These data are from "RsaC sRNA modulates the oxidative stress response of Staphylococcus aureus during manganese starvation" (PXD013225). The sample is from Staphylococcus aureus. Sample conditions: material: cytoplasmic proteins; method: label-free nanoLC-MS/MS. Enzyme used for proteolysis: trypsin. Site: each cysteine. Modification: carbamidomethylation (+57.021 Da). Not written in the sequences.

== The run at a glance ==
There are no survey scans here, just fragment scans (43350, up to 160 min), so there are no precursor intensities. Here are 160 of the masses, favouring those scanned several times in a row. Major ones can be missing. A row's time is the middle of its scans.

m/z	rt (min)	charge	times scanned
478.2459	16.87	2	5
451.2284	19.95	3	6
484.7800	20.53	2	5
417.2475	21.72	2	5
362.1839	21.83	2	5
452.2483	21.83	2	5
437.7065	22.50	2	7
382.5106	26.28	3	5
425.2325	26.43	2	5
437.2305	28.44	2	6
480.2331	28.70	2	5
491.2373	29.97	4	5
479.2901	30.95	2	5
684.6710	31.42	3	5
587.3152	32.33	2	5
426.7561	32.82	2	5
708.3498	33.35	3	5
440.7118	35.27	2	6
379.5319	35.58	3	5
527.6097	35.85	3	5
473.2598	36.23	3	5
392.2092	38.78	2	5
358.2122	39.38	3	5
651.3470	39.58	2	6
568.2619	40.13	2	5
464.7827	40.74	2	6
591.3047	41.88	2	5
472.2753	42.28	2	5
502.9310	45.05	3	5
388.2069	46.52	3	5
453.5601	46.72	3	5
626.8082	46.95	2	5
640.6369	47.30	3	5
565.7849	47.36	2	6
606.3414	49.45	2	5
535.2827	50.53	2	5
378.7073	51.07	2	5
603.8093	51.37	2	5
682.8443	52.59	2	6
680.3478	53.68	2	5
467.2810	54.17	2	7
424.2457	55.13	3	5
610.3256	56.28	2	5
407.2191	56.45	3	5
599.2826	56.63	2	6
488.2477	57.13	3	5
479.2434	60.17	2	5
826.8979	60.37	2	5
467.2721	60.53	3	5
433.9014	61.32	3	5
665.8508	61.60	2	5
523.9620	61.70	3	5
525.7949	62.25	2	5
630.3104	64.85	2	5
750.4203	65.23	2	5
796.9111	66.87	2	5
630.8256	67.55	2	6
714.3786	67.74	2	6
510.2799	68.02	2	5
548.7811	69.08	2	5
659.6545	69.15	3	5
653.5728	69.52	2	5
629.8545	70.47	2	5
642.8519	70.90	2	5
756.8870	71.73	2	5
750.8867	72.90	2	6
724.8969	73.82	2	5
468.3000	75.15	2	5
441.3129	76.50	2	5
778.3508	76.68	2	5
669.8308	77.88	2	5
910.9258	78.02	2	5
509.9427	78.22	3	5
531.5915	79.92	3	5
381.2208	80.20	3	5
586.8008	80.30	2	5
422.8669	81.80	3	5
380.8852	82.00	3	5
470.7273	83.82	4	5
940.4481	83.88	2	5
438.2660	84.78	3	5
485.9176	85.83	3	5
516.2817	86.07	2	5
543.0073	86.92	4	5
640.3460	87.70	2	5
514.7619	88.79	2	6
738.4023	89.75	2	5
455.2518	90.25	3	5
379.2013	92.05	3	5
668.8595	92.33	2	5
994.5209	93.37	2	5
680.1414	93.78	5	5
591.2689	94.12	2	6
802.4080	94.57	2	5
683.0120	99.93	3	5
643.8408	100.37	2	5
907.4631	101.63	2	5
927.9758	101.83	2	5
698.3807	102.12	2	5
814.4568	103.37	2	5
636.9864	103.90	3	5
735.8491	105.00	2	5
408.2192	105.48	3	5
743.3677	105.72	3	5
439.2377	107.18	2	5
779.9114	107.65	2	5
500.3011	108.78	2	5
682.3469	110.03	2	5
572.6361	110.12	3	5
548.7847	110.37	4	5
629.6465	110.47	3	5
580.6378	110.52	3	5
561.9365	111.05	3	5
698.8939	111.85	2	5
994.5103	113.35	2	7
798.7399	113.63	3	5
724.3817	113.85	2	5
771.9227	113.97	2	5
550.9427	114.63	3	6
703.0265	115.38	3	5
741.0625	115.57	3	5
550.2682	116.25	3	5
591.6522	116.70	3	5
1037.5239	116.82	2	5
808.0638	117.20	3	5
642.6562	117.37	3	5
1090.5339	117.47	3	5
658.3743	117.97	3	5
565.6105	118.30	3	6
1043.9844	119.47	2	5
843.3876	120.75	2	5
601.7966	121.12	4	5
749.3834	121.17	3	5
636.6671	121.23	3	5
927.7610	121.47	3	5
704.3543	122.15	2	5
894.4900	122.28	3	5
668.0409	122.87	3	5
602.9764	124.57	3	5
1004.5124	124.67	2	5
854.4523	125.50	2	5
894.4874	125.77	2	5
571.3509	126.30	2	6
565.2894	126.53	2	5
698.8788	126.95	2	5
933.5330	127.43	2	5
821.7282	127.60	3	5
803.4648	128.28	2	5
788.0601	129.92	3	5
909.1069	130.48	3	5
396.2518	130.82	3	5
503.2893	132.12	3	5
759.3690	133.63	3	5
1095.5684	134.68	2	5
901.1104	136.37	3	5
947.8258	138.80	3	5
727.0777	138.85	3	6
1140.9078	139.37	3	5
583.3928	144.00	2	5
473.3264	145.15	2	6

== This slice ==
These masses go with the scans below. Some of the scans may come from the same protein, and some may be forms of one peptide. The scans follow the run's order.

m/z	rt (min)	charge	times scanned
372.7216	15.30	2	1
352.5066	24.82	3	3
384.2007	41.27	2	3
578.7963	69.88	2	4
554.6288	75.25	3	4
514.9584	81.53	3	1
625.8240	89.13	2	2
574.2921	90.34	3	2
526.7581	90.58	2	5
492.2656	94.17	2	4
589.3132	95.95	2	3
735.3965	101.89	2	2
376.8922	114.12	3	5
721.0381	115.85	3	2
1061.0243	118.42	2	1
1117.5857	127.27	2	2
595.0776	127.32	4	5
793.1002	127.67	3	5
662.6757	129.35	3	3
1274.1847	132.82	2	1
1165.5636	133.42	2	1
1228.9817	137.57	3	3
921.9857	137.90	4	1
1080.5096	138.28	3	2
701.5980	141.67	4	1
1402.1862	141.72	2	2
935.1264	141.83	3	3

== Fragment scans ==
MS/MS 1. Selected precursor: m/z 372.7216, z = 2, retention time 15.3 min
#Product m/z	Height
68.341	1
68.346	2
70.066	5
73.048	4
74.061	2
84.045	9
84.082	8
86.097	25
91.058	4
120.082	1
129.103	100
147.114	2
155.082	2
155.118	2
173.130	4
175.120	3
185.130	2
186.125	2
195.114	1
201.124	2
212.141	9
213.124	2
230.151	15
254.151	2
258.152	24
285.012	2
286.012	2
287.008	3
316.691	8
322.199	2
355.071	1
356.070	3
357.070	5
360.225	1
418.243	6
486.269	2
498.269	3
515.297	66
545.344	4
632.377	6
Potential peptides:
  TKPGVSR (99%)
Explained peaks:
immonium P: 70.07
a1: 74.06
immonium K-17: 84.08
y1: 175.12
b2-18: 212.14
b2-17: 213.12
b2: 230.15
PGV internal: 254.15
y5^2: 258.15
y6^2: 322.20
y4: 418.24
y5-17: 498.27
y5: 515.30

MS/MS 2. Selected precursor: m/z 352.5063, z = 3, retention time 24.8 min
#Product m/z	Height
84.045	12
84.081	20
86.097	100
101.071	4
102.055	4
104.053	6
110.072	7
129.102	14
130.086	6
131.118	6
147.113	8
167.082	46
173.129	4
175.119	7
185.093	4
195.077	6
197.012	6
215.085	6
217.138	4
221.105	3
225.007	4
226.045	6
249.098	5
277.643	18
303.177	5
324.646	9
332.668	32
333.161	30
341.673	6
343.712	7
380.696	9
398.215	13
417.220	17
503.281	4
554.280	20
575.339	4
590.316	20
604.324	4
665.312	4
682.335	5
Potential peptides:
  EMIQHNQR (99%)
Explained peaks:
immonium E-18: 84.05
immonium L/I: 86.10
immonium Q: 101.07
a1: 102.06
immonium M: 104.05
immonium H: 110.07
y1: 175.12
y4^2: 277.64
y2: 303.18
y5-17^2: 333.16
y5^2: 341.67
y6^2: 398.22
y3: 417.22
y4: 554.28
y5-17: 665.31
y5: 682.34

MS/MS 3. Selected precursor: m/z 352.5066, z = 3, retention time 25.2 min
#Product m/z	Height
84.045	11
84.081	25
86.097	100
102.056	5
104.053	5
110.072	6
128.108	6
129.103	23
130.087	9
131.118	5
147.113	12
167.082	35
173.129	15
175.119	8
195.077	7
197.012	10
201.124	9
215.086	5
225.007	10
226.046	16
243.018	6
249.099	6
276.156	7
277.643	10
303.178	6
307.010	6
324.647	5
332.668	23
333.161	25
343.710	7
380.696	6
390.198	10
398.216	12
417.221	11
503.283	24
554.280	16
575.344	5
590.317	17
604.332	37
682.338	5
Same precursor as scan 2 and at about the same time. Shared peaks include scan 2's y1, y2, y3, y4, y4^2, y5 and y6^2.
Potential peptides:
  EMIQHNQR (99%)
Explained peaks:
immonium E-18: 84.05
immonium L/I: 86.10
a1: 102.06
immonium M: 104.05
immonium H: 110.07
y1: 175.12
y4^2: 277.64
y2: 303.18
y5-17^2: 333.16
y6^2: 398.22
y3: 417.22
y4: 554.28
y5: 682.34

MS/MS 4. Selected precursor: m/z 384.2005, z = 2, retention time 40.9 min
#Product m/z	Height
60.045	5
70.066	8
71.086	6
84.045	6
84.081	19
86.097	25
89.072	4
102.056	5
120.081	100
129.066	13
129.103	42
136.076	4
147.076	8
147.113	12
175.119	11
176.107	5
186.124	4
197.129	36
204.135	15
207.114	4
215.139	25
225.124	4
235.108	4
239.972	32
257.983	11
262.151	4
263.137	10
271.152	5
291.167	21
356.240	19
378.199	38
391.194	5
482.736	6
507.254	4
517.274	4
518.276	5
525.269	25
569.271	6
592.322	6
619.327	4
Potential peptides:
  EIFSSGK (99%)
Explained peaks:
immonium S: 60.05
immonium E-18: 84.05
immonium K-17: 84.08
immonium L/I: 86.10
a1: 102.06
immonium F: 120.08
y1-18: 129.10
y1: 147.11
y2-18: 186.12
y2: 204.14
FS-28 internal: 207.11
a2: 215.14
b2-18: 225.12
FS internal: 235.11
y5^2: 263.14
y3: 291.17
y4: 378.20
y5-18: 507.25
y5: 525.27

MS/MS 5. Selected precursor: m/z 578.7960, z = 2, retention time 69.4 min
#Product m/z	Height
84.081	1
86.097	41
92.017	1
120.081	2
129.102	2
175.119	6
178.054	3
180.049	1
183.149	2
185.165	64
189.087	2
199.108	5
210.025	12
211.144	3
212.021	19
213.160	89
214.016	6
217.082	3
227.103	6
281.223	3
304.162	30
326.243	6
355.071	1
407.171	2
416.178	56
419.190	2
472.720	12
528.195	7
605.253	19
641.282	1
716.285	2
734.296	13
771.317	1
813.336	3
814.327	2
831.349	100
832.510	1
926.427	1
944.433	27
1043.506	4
Potential peptides:
  IVLPEGEDER (99%)
Explained peaks:
immonium L/I: 86.10
y1: 175.12
LP-28 internal: 183.15
a2: 185.17
PE-28 internal: 199.11
LP internal: 211.14
b2: 213.16
PE internal: 227.10
y2: 304.16
b3: 326.24
y7-18^2: 407.17
y7^2: 416.18
y3: 419.19
y8^2: 472.72
PEGED internal: 528.20
y5: 605.25
y6-18: 716.29
y6: 734.30
y7-18: 813.34
y7-17: 814.33
y7: 831.35
y8-18: 926.43
y8: 944.43
y9: 1043.51

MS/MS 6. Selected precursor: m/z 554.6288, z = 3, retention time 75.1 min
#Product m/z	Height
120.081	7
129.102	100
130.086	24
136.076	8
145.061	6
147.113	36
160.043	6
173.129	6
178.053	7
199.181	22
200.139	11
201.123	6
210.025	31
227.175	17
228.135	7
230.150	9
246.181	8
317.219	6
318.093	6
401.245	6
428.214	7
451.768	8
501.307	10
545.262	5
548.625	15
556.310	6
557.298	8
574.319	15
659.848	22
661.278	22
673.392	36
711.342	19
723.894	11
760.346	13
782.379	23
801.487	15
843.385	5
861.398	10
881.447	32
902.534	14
Potential peptides:
  GSAKSDDVTKVQEAVK (99%)
Explained peaks:
y1-18: 129.10
y1-17: 130.09
b2: 145.06
y1: 147.11
VT-28 internal: 173.13
AK internal: 200.14
VT internal: 201.12
VQ internal: 228.14
TK internal: 230.15
y2: 246.18
y3: 317.22
SDD internal: 318.09
y7^2: 401.25
VQEA internal: 428.21
y8^2: 451.77
y9^2: 501.31
precursor-18^3: 548.63
y5-18: 556.31
y5-17: 557.30
y5: 574.32
y12^2: 659.85
b7: 661.28
y6: 673.39
y13^2: 723.89
b8: 760.35
y7: 801.49
b9-18: 843.39
b9: 861.40
y8: 902.53

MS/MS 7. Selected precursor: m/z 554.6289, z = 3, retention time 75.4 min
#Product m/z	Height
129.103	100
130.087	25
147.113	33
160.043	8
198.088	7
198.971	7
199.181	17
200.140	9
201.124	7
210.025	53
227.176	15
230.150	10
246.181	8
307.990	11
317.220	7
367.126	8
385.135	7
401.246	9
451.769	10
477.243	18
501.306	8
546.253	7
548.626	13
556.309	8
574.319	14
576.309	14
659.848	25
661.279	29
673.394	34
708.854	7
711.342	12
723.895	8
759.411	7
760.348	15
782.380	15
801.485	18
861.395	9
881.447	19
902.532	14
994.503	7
Same precursor as scan 6 and at about the same time. Recurring here: that scan's y6, y7, y7^2, y8, y8^2, y9^2, y12^2 and y13^2.
Potential peptides:
  GSAKSDDVTKVQEAVK (99%)
Explained peaks:
y1-18: 129.10
y1-17: 130.09
y1: 147.11
b3-18: 198.09
AK internal: 200.14
VT internal: 201.12
TK internal: 230.15
y2: 246.18
y3: 317.22
y7^2: 401.25
y8^2: 451.77
y9^2: 501.31
b6: 546.25
precursor-18^3: 548.63
y5-18: 556.31
y5: 574.32
y12^2: 659.85
b7: 661.28
y6: 673.39
b14^2: 708.85
y13^2: 723.90
y14^2: 759.41
b8: 760.35
y7: 801.49
b9: 861.40
y8: 902.53

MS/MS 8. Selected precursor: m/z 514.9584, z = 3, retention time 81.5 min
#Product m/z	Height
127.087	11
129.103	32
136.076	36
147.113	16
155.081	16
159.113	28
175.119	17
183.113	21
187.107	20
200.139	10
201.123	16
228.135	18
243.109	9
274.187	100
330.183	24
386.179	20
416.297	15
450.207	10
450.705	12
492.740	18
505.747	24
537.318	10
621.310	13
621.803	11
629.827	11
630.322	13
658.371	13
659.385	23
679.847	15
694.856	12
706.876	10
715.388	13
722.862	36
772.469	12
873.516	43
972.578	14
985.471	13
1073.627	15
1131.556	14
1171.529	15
Potential peptides:
  INNQTVTLQDLRK (99%)
Explained peaks:
y1-18: 129.10
y1: 147.11
a2: 200.14
b2: 228.14
y3: 416.30
y9^2: 537.32
y11^2: 658.37
y5: 659.39
y12-17^2: 706.88
y12^2: 715.39
y6: 772.47
y7: 873.52
y8: 972.58
y9: 1073.63

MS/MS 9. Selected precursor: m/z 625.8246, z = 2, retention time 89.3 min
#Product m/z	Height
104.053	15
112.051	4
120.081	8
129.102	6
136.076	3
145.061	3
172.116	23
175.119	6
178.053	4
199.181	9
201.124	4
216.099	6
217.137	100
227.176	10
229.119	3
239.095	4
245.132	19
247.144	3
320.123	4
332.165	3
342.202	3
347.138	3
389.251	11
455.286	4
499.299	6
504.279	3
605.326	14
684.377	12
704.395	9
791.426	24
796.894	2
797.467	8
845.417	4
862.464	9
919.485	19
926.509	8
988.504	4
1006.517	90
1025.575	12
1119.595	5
Potential peptides:
  MISGASVTDLTR (99%)
Explained peaks:
immonium M: 104.05
SG internal: 145.06
y1: 175.12
IS internal: 201.12
SGA internal: 216.10
a2: 217.14
DL internal: 229.12
b2: 245.13
b3: 332.17
y3: 389.25
y4: 504.28
y5: 605.33
y6: 704.40
y7: 791.43
y8: 862.46
y9: 919.49
y10-18: 988.50
y10: 1006.52
y11: 1119.60
Probably mixed in: IIVEIGQPVQR/2 at m/z 626.37, with b2 227.18, b4 455.29, y4 499.30, y6 684.38, y7 797.47, y8 926.51, y9 1025.58

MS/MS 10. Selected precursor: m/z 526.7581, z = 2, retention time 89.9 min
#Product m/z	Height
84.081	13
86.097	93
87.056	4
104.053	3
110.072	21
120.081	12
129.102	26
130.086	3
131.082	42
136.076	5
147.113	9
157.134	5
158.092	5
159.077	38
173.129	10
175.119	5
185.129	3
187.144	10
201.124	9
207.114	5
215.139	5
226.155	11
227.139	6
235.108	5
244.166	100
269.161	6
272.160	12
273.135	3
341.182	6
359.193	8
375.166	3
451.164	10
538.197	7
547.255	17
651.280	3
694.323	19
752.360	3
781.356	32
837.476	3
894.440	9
Potential peptides:
  SALSFGMDPK (99%)
Explained peaks:
immonium K-17: 84.08
immonium L/I: 86.10
immonium M: 104.05
immonium F: 120.08
y1-18: 129.10
y1-17: 130.09
a2: 131.08
y1: 147.11
AL-28 internal: 157.13
b2: 159.08
LS-28 internal: 173.13
AL internal: 185.13
LS internal: 201.12
SF-28 internal: 207.11
y2-18: 226.16
y2-17: 227.14
SF internal: 235.11
y2: 244.17
b3: 272.16
b4-18: 341.18
b4: 359.19
FGMD internal: 451.16
y5: 547.26
b7: 694.32
y7: 781.36
y8: 894.44

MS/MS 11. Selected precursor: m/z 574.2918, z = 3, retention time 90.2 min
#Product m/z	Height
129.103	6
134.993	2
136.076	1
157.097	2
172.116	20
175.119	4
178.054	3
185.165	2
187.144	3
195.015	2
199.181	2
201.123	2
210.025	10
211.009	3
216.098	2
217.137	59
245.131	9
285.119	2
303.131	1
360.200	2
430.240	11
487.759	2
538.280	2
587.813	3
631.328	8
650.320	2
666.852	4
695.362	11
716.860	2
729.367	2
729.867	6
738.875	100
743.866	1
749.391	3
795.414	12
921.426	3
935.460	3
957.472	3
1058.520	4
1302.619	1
Potential peptides:
  MISGASVTDLTRENAR (99%)
Explained peaks:
y1: 175.12
IS internal: 201.12
SGA internal: 216.10
a2: 217.14
b2: 245.13
SGAS internal: 303.13
y3: 360.20
y7^2: 430.24
y8^2: 487.76
y9^2: 538.28
y10^2: 587.81
y11^2: 631.33
y12^2: 666.85
y13^2: 695.36
b8-18: 729.37
y14-18^2: 729.87
y14^2: 738.88
y15^2: 795.41
b10-18: 957.47
b11-18: 1058.52

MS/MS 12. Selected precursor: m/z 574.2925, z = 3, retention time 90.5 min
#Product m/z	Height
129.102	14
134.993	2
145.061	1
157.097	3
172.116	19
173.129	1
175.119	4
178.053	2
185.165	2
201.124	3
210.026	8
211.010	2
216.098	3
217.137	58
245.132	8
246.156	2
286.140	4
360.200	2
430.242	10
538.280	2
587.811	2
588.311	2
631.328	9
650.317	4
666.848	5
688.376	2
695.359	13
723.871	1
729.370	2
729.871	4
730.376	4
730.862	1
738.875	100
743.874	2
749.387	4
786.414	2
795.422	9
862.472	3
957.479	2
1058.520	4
Same precursor as scan 11 and at about the same time. The peaks in common include that scan's y7^2, y9^2, y10^2, y11^2, y12^2, y13^2, y14^2 and y15^2.
Potential peptides:
  MISGASVTDLTRENAR (99%)
Explained peaks:
SG internal: 145.06
IS-28 internal: 173.13
y1: 175.12
IS internal: 201.12
SGA internal: 216.10
a2: 217.14
b2: 245.13
y2: 246.16
y3: 360.20
y7^2: 430.24
y9^2: 538.28
y10^2: 587.81
y10^2 iso1: 588.31
y11^2: 631.33
y12^2: 666.85
y13^2: 695.36
y14-18^2: 729.87
y14-18^2 iso1: 730.38
y14^2: 738.88
y15-18^2: 786.41
y15^2: 795.42
b10-18: 957.48
b11-18: 1058.52

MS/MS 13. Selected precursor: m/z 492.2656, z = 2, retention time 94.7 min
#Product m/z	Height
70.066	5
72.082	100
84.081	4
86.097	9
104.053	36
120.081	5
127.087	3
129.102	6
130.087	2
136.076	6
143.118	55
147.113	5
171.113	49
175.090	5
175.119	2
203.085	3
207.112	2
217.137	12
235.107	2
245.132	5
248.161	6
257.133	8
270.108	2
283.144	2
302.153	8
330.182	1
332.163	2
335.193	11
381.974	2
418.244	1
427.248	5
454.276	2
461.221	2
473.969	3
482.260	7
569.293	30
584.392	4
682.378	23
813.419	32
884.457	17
Potential peptides:
  VAMLSFSTK (99%)
Explained peaks:
immonium V: 72.08
immonium K-17: 84.08
immonium L/I: 86.10
immonium M: 104.05
immonium F: 120.08
y1-18: 129.10
y1-17: 130.09
a2: 143.12
y1: 147.11
b2: 171.11
AM-28 internal: 175.09
AM internal: 203.09
SF-28 internal: 207.11
ML-28 internal: 217.14
SF internal: 235.11
ML internal: 245.13
y2: 248.16
b3: 302.15
MLS internal: 332.16
y3: 335.19
y4: 482.26
y5: 569.29
y6: 682.38
y7: 813.42
y8: 884.46

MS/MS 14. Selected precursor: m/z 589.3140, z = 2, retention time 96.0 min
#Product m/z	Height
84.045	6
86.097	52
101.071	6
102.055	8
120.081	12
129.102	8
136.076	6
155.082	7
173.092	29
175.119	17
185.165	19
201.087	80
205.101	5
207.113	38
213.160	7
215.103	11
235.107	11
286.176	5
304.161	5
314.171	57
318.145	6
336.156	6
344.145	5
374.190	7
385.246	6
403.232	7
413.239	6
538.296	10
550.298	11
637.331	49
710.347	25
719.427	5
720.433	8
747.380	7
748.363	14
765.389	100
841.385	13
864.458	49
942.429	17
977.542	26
Potential peptides:
  AELVQSFVER (99%)
Explained peaks:
immonium E-18: 84.05
immonium L/I: 86.10
immonium Q: 101.07
immonium E: 102.06
immonium F: 120.08
a2: 173.09
y1: 175.12
LV-28 internal: 185.17
b2: 201.09
LV internal: 213.16
a3: 286.18
y2: 304.16
b3: 314.17
y6-18^2: 374.19
a4: 385.25
y3: 403.23
b4: 413.24
y4: 550.30
y5: 637.33
y6-18: 747.38
y6-17: 748.36
y6: 765.39
y7: 864.46
y8: 977.54
Probably mixed in: SFTMGDYVTR/2 at m/z 588.77, with b2 235.11, b3 336.16, y4 538.30, y6 710.35, y7 841.39, y8 942.43

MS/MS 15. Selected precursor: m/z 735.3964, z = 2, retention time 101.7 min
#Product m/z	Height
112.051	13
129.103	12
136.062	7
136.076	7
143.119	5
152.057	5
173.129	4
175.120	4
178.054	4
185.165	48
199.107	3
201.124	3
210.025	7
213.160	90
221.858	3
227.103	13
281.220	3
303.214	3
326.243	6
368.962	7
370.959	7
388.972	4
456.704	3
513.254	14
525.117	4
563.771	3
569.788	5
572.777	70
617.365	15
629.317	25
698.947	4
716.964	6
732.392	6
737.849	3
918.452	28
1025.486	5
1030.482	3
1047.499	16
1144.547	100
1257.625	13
Against scan 5, this peptide measures about 313.20 Da heavier. Shared peaks include scan 5's b2 and b3. Moved by the same mass: scan 5's y2 to 617.37 (y5 here), y3 to 732.39 (y6 here), y5 to 918.45 (y8 here), y6 to 1047.50 (y9 here), y7 to 1144.55 (y10 here).
Potential peptides:
  IVLPEGEDERVLT (99%)
Explained peaks:
a2: 185.17
PE-28 internal: 199.11
b2: 213.16
PE internal: 227.10
b3: 326.24
y10-18^2: 563.77
b10^2: 569.79
y10^2: 572.78
y5: 617.37
y11^2: 629.32
y6: 732.39
y8: 918.45
y9-17: 1030.48
y9: 1047.50
y10: 1144.55
y11: 1257.63

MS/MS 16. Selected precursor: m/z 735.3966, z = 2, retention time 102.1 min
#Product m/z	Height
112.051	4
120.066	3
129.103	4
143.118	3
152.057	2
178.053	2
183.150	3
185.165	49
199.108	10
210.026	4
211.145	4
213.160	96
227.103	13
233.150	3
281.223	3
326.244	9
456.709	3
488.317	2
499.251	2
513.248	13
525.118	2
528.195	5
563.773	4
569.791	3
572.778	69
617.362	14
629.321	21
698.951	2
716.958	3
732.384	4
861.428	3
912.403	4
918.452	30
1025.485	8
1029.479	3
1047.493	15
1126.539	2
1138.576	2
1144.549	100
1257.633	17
Same precursor as scan 15 and at about the same time. The peaks in common include that scan's y5, y6, y8, y9, y10, y10^2, y11 and y11^2.
Potential peptides:
  IVLPEGEDERVLT (99%)
Explained peaks:
y1: 120.07
LP-28 internal: 183.15
a2: 185.17
PE-28 internal: 199.11
LP internal: 211.15
b2: 213.16
PE internal: 227.10
y2: 233.15
b3: 326.24
y4: 488.32
PEGED internal: 528.20
y10-18^2: 563.77
b10^2: 569.79
y10^2: 572.78
y5: 617.36
y11^2: 629.32
y6: 732.38
y7: 861.43
y8: 918.45
y9-18: 1029.48
y9: 1047.49
y10-18: 1126.54
b10: 1138.58
y10: 1144.55
y11: 1257.63

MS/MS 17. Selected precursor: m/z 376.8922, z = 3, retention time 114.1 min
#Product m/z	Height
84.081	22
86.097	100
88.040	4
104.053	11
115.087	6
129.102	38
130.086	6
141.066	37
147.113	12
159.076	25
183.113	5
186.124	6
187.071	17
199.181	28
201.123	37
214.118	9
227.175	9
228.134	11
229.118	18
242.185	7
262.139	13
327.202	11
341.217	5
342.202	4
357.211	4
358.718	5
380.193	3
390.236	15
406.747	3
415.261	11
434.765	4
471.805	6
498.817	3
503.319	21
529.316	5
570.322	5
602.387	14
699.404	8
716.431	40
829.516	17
Potential peptides:
  ADLLNVLKDK (99%)
Explained peaks:
immonium K-17: 84.08
immonium L/I: 86.10
immonium D: 88.04
y1-18: 129.10
y1-17: 130.09
y1: 147.11
a2: 159.08
NV-28 internal: 186.12
b2: 187.07
LL-28 internal: 199.18
DL-28 internal: 201.12
NV internal: 214.12
LL internal: 227.18
LN internal: 228.13
DL internal: 229.12
LK internal: 242.19
y2: 262.14
LNV internal: 327.20
LLN internal: 341.22
DLL internal: 342.20
LKD internal: 357.21
y6^2: 358.72
y3: 390.24
y7-17^2: 406.75
y7^2: 415.26
y8^2: 471.81
y4: 503.32
y9^2: 529.32
y5: 602.39
y6-17: 699.40
y6: 716.43
y7: 829.52

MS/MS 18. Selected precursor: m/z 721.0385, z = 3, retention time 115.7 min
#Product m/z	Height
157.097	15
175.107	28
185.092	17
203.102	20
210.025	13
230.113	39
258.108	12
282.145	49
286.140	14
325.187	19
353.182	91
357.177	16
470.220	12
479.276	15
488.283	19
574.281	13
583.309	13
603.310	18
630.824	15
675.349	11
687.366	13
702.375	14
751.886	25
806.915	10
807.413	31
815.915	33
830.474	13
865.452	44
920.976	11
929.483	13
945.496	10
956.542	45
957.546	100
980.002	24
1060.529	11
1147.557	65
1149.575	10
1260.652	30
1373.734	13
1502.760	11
Potential peptides:
  TTTQVQELISDDKVDEIAR (99%)
Explained peaks:
a2: 175.11
b2-18: 185.09
b2: 203.10
TQ internal: 230.11
QE internal: 258.11
b3-18: 286.14
VQE internal: 357.18
y4: 488.28
y10^2: 574.28
y5: 603.31
y11^2: 630.82
y12^2: 687.37
y6: 702.38
y13^2: 751.89
y14-18^2: 806.92
y14-17^2: 807.41
y14^2: 815.92
y7: 830.47
y15^2: 865.45
y16-17^2: 920.98
y16^2: 929.48
y8: 945.50
y17^2: 980.00
y9: 1060.53
y10: 1147.56
y11: 1260.65
y12: 1373.73
y13: 1502.76

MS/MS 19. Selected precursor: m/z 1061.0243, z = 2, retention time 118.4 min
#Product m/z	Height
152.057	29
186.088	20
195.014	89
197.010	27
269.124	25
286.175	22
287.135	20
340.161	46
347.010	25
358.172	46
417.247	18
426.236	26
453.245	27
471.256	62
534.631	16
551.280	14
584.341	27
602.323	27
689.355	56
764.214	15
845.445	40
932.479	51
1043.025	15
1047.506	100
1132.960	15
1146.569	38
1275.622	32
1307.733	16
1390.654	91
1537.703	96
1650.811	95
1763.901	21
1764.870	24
Potential peptides:
  GQTAILFDEVDSGVSGQAAQK (99%)
Explained peaks:
b2: 186.09
b3-18: 269.12
TAI internal: 286.18
b3: 287.14
b4-18: 340.16
b4: 358.17
y4: 417.25
b5-18: 453.25
b5: 471.26
b6: 584.34
y6: 602.32
y7: 689.36
y9: 845.45
y10: 932.48
y11: 1047.51
y12: 1146.57
y13: 1275.62
y14: 1390.65
y15: 1537.70
y16: 1650.81
y17: 1763.90

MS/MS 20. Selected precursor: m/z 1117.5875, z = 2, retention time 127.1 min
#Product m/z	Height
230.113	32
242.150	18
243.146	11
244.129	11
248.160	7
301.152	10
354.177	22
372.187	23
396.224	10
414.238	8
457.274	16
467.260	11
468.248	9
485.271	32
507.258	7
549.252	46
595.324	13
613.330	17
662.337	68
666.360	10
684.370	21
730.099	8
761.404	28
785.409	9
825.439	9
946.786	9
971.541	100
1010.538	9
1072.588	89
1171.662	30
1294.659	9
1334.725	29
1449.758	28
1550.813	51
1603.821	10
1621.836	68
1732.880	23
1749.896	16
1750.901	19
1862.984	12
Potential peptides:
  AATQLQATDYVTPIVLGDETK (99%)
Explained peaks:
TQ internal: 230.11
QL internal: 242.15
b3: 244.13
y2: 248.16
ATQ internal: 301.15
b4-18: 354.18
b4: 372.19
a5: 457.27
b5-18: 467.26
b5-17: 468.25
b5: 485.27
y5: 549.25
b6-18: 595.32
b6: 613.33
y6: 662.34
b7-18: 666.36
b7: 684.37
y7: 761.40
b8: 785.41
y9: 971.54
y10: 1072.59
y11: 1171.66
y12: 1334.73
y13: 1449.76
y14: 1550.81
y15-18: 1603.82
y15: 1621.84
y16-17: 1732.88
y16: 1749.90
y16 iso1: 1750.90
y17: 1862.98

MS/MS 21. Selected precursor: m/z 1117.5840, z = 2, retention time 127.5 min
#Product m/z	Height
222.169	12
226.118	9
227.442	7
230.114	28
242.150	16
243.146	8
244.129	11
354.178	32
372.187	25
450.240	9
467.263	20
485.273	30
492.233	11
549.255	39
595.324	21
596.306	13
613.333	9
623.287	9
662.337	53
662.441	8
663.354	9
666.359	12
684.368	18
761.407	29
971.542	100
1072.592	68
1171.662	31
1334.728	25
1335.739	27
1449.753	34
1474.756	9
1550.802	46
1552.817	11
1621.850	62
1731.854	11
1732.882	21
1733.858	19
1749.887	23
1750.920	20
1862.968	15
Same precursor as scan 20 and at about the same time. Shared peaks include that scan's y10, y11, y12, y13, y14, y15, y16 and y17.
Potential peptides:
  AATQLQATDYVTPIVLGDETK (99%)
Explained peaks:
b3-18: 226.12
TQ internal: 230.11
QL internal: 242.15
b3: 244.13
b4-18: 354.18
b4: 372.19
b5-18: 467.26
b5: 485.27
y4: 492.23
y5: 549.26
b6-18: 595.32
b6-17: 596.31
b6: 613.33
y6: 662.34
b7-18: 666.36
b7: 684.37
y7: 761.41
y9: 971.54
y10: 1072.59
y11: 1171.66
y12: 1334.73
y12 iso1: 1335.74
y13: 1449.75
y14: 1550.80
y15: 1621.85
y16-17: 1732.88
y16: 1749.89
y17: 1862.97

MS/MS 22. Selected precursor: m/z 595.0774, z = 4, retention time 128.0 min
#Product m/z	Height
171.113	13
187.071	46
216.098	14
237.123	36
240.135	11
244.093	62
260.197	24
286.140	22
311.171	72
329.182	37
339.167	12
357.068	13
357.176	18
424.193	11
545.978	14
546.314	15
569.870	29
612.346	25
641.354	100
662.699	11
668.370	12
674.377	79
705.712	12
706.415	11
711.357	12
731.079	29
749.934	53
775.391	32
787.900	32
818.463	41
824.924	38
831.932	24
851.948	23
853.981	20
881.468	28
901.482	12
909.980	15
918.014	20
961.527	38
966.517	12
Potential peptides:
  ADGLVSGAAHSTGDTVRPALQIIK (90%)
Explained peaks:
GL internal: 171.11
b2: 187.07
a3: 216.10
b3: 244.09
y2: 260.20
DGL internal: 286.14
a4: 329.18
b4-18: 339.17
b4: 357.18
y15^3: 545.98
y15^3 iso1: 546.31
y10^2: 569.87
y18^3: 612.35
y19^3: 641.35
y20^3: 674.38
y13^2: 706.42
y22^3: 731.08
y14^2: 749.93
y15^2: 818.46
y16^2: 853.98
y18^2: 918.01
y19^2: 961.53

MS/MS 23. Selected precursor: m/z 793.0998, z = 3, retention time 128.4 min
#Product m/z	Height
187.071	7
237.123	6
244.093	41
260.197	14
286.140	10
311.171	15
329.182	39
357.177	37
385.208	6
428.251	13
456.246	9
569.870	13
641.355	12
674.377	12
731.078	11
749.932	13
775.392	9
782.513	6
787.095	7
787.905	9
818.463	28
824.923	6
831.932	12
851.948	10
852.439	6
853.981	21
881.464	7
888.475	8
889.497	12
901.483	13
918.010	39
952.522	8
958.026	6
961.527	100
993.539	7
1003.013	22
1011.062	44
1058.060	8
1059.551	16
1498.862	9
Same neutral mass as scan 22, at another charge and at about the same time. The peaks in common include that scan's y2, y10^2, y14^2, y15^2, y16^2, y18^2, y19^2 and y22^3.
Potential peptides:
  ADGLVSGAAHSTGDTVRPALQIIK (99%)
Explained peaks:
b2: 187.07
b3: 244.09
y2: 260.20
DGL internal: 286.14
a4: 329.18
b4: 357.18
DGLV internal: 385.21
a5: 428.25
b5: 456.25
y10^2: 569.87
y22^3: 731.08
y14^2: 749.93
y7: 782.51
precursor-18^3: 787.10
y15^2: 818.46
y16^2: 853.98
y17^2: 889.50
y18^2: 918.01
y19-18^2: 952.52
y19^2: 961.53
b21^2: 1003.01
y20^2: 1011.06
b22^2: 1059.55
y14: 1498.86

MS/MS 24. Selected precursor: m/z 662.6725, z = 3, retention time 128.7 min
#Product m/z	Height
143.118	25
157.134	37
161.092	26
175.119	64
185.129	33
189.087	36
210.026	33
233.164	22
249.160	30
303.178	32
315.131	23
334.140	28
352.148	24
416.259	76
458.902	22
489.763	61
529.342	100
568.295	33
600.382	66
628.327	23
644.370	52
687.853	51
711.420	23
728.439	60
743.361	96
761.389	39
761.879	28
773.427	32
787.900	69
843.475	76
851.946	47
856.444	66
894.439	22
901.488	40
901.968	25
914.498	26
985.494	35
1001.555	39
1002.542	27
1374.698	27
Potential peptides:
  KQELEDLESADQALLQR (90%)
Explained peaks:
AL-28 internal: 157.13
y1: 175.12
AL internal: 185.13
y2: 303.18
ADQ internal: 315.13
y3: 416.26
y4: 529.34
y5: 600.38
b5: 628.33
y6-17: 711.42
y6: 728.44
b6: 743.36
y7: 843.48
b7: 856.44
y8: 914.50
b8: 985.49
y9: 1001.56

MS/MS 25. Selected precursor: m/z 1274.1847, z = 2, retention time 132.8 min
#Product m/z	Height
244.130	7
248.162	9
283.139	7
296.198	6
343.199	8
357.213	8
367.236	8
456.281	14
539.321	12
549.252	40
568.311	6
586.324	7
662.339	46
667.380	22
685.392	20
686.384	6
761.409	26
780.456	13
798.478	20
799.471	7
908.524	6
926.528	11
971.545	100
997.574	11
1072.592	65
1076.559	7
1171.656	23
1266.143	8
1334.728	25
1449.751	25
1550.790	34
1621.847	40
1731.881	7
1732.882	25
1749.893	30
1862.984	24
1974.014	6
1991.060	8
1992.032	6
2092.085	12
Relative to scan 20, the neutral mass is about 313.19 Da heavier. The peaks in common include scan 20's y10, y11, y12, y13, y14, y15, y16 and y17. Shifted by that mass: scan 20's b4 to 685.39 (b7 here), b5 to 798.48 (b8 here), b6 to 926.53 (b9 here), b7 to 997.57 (b10 here).
Potential peptides:
  VLTAATQLQATDYVTPIVLGDETK (99%)
Explained peaks:
TAA internal: 244.13
y2: 248.16
b3-18: 296.20
TQL internal: 343.20
LTAA internal: 357.21
b4-18: 367.24
b5: 456.28
b6-18: 539.32
y5: 549.25
y6: 662.34
b7-18: 667.38
b7: 685.39
y7: 761.41
b8-18: 780.46
b8: 798.48
b9-18: 908.52
b9: 926.53
y9: 971.55
b10: 997.57
y10: 1072.59
y11: 1171.66
y12: 1334.73
y13: 1449.75
y14: 1550.79
y15: 1621.85
y16-18: 1731.88
y16-17: 1732.88
y16: 1749.89
y17: 1862.98
y18-17: 1974.01
y18: 1991.06
y19: 2092.09

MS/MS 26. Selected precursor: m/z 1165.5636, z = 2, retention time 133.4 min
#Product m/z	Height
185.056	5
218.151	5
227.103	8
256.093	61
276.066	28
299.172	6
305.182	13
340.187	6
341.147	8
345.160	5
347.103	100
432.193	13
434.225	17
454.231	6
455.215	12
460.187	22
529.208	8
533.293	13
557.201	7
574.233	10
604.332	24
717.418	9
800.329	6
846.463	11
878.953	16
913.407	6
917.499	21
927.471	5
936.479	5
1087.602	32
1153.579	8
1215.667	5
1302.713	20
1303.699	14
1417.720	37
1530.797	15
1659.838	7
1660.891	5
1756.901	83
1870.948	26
Potential peptides:
  DCAINPELDSQGLAEIAVESAK (99%)
Explained peaks:
y2: 218.15
PE internal: 227.10
b2: 276.07
AIN internal: 299.17
y3: 305.18
PEL internal: 340.19
NPE internal: 341.15
CAI internal: 345.16
b3: 347.10
a4: 432.19
y4: 434.23
INPE internal: 454.23
PELD internal: 455.22
b4: 460.19
y5: 533.29
b5-17: 557.20
b5: 574.23
y6: 604.33
y7: 717.42
b7: 800.33
y8: 846.46
y17^2: 878.95
b8: 913.41
y9: 917.50
y18-17^2: 927.47
y11: 1087.60
y12: 1215.67
y14: 1417.72
y15: 1530.80
y16: 1659.84
y17: 1756.90
y18: 1870.95

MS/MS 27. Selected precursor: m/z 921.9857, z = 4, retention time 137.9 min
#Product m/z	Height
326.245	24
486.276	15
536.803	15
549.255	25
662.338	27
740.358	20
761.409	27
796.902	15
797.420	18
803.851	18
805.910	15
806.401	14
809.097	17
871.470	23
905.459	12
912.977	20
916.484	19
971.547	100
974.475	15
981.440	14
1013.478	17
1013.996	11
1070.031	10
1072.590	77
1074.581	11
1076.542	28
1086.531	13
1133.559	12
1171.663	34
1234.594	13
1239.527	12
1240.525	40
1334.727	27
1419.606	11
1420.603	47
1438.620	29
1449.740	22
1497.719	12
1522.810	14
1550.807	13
Against scan 25, the neutral mass is about 1137.56 Da heavier. Recurring here: scan 25's y6, y7, y9, y10, y11, y12, y13 and y14.
Potential peptides:
  IVLPEGEDERVLTAATQLQATDYVTPIVLGDETK (90%)
Explained peaks:
b3: 326.25
y9^2: 486.28
y10^2: 536.80
y5: 549.26
y6: 662.34
y7: 761.41
b15^2: 797.42
y9: 971.55
y10: 1072.59
y11: 1171.66
y12: 1334.73
y13: 1449.74
b14: 1522.81
y14: 1550.81

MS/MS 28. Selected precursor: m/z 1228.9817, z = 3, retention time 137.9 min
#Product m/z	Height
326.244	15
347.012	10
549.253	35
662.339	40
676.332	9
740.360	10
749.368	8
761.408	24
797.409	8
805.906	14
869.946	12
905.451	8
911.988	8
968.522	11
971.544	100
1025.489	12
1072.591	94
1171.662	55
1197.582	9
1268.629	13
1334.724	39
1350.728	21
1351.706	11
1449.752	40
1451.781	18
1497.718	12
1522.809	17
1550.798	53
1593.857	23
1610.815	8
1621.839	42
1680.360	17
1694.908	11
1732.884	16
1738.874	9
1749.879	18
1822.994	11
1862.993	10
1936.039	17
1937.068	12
Same neutral mass as scan 27, at another charge and at about the same time. The peaks in common include that scan's y6, y7, y9, y10, y11, y12, y13 and y14.
Potential peptides:
  IVLPEGEDERVLTAATQLQATDYVTPIVLGDETK (99%)
Explained peaks:
b3: 326.24
y5: 549.25
y6: 662.34
y7: 761.41
b17^2: 911.99
b18^2: 968.52
y9: 971.54
y10: 1072.59
y11: 1171.66
y12: 1334.72
b12: 1350.73
y13: 1449.75
b13: 1451.78
b14: 1522.81
y14: 1550.80
b15: 1593.86
y15: 1621.84
y31^2: 1680.36
b16: 1694.91
y16-17: 1732.88
y16: 1749.88
y17: 1862.99
b18: 1936.04

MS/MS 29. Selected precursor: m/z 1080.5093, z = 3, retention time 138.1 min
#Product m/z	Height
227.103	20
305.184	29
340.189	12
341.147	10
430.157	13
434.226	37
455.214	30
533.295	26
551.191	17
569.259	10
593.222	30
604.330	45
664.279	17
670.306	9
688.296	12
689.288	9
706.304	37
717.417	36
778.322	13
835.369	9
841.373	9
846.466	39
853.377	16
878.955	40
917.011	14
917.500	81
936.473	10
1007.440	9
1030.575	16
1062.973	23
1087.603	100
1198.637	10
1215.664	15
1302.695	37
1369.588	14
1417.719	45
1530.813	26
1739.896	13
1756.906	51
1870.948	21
Compared with scan 26, the neutral mass is about 909.39 Da heavier. The peaks in common include scan 26's y9, y11, y12, y14, y15, y17, y17^2 and y18. Shifted by that mass: that scan's b4 to 1369.59 (b12 here).
Potential peptides:
  GDEQYIFGDCAINPELDSQGLAEIAVESAK (99%)
Explained peaks:
PE internal: 227.10
y3: 305.18
PEL internal: 340.19
NPE internal: 341.15
b4: 430.16
y4: 434.23
PELD internal: 455.21
y5: 533.30
b5: 593.22
y6: 604.33
PELDSQ internal: 670.31
b6-18: 688.30
b6-17: 689.29
b6: 706.30
y7: 717.42
b7-18: 835.37
y8: 846.47
b7: 853.38
y17^2: 878.96
y9: 917.50
y10: 1030.58
y11: 1087.60
y12-17: 1198.64
y12: 1215.66
y13: 1302.70
b12: 1369.59
y14: 1417.72
y15: 1530.81
y17: 1756.91
y18: 1870.95

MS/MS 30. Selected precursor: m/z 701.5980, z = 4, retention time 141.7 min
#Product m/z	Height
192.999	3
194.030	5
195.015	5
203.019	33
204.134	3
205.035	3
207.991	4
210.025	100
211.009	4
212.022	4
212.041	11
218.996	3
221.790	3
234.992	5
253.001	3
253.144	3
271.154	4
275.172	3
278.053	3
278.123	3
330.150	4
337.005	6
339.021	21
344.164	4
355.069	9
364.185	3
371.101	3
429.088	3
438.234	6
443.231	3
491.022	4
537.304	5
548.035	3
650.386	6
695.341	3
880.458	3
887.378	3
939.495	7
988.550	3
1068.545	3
Potential peptides:
  ATEEQAQELLNNVNYFGTMLVYAGK (90%)
Explained peaks:
y2: 204.13
y3: 275.17
y4: 438.23
y5: 537.30
y6: 650.39
b8: 887.38
y9: 939.50
y10-18: 1068.55

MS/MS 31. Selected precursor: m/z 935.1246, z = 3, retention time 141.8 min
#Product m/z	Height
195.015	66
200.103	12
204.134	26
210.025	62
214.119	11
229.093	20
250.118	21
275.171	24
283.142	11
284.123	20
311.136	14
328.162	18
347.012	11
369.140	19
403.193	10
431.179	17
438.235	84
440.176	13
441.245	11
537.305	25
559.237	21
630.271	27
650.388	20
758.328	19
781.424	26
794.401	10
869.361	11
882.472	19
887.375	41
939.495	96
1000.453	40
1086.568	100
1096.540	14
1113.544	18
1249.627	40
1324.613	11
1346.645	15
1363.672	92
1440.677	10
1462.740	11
Same neutral mass as scan 30, in a different charge state and at about the same time. Shared peaks include scan 30's b8, y2, y3, y4, y5, y6 and y9.
Potential peptides:
  ATEEQAQELLNNVNYFGTMLVYAGK (99%)
Explained peaks:
QA internal: 200.10
y2: 204.13
NV internal: 214.12
NN internal: 229.09
y3: 275.17
b3-18: 284.12
QAQ internal: 328.16
b4: 431.18
y4: 438.24
LNNV internal: 441.25
y5: 537.31
b5: 559.24
b6: 630.27
y6: 650.39
b7: 758.33
y7: 781.42
b8-18: 869.36
y8: 882.47
b8: 887.38
y9: 939.50
b9: 1000.45
y10: 1086.57
b10: 1113.54
y11: 1249.63
b12-17: 1324.61
y12-17: 1346.65
y12: 1363.67
b13: 1440.68
y13: 1462.74

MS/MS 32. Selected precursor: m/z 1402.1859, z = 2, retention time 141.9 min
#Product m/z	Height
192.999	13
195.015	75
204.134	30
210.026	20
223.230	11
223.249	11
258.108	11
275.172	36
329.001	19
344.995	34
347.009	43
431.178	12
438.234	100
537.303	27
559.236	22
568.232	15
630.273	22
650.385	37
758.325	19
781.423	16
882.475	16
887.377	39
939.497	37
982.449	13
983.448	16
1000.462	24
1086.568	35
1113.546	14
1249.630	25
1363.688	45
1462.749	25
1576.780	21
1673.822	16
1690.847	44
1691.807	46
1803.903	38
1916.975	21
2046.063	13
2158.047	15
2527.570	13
Same neutral mass as scan 31, in a different charge state and at about the same time. The peaks in common include scan 31's y6, y7, y8, y9, y10, y11, y12 and y13.
Potential peptides:
  ATEEQAQELLNNVNYFGTMLVYAGK (99%)
Explained peaks:
y2: 204.13
EQ internal: 258.11
y3: 275.17
b4: 431.18
y4: 438.23
y5: 537.30
b5: 559.24
b6: 630.27
y6: 650.39
b7: 758.33
y7: 781.42
y8: 882.48
b8: 887.38
y9: 939.50
b9-18: 982.45
b9-18 iso1: 983.45
b9: 1000.46
y10: 1086.57
b10: 1113.55
y11: 1249.63
y12: 1363.69
y13: 1462.75
y14: 1576.78
y15-17: 1673.82
y15: 1690.85
y16: 1803.90
y17: 1916.98
y18: 2046.06

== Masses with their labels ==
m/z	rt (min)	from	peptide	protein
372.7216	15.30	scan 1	TKPGVSR	pta
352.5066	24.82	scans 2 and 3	EMIQHNQR	recN
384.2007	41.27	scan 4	EIFSSGK	recN
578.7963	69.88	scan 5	IVLPEGEDER	pta
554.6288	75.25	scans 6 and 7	GSAKSDDVTKVQEAVK	pta
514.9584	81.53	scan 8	INNQTVTLQDLRK	recN
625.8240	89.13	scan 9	MISGASVTDLTR	recN
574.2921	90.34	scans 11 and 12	MISGASVTDLTRENAR	recN
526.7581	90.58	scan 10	SALSFGMDPK	pta
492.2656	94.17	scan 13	VAMLSFSTK	pta
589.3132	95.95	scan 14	AELVQSFVER	pta
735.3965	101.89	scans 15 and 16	IVLPEGEDERVLT	pta
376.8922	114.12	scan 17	ADLLNVLKDK	pta
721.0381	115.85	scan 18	TTTQVQELISDDKVDEIAR	recN
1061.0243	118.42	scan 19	GQTAILFDEVDSGVSGQAAQK	recN
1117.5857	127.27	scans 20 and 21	AATQLQATDYVTPIVLGDETK	pta
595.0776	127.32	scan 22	ADGLVSGAAHSTGDTVRPALQIIK	pta
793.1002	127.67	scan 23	ADGLVSGAAHSTGDTVRPALQIIK	pta
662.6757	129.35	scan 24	KQELEDLESADQALLQR	recN
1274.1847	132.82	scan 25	VLTAATQLQATDYVTPIVLGDETK	pta
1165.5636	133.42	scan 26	DCAINPELDSQGLAEIAVESAK	pta
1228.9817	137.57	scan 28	IVLPEGEDERVLTAATQLQATDYVTPIVLGDETK	pta
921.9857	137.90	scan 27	IVLPEGEDERVLTAATQLQATDYVTPIVLGDETK	pta
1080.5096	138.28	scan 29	GDEQYIFGDCAINPELDSQGLAEIAVESAK	pta
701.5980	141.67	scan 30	ATEEQAQELLNNVNYFGTMLVYAGK	pta
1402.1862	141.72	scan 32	ATEEQAQELLNNVNYFGTMLVYAGK	pta
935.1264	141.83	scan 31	ATEEQAQELLNNVNYFGTMLVYAGK	pta

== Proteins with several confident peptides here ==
- Scans 1, 5, 6, 7, 10, 13, 14, 15, 16, 17, 20, 21, 22, 23, 25, 26, 27, 28, 29, 30, 31 and 32: 15 peptides of Phosphate acetyltransferase (pta, P65862). These scans cover residues 2-11, 19-52, 79-88, 93-148 and 158-222 of its 328 residues.
- Scans 2, 3, 4, 8, 9, 11, 12, 18, 19 and 24: 8 peptides of DNA repair protein RecN (recN, A0AAW4Y4T4). These scans cover residues 97-103, 108-120, 173-189, 453-473 and 515-557 of its 559 residues.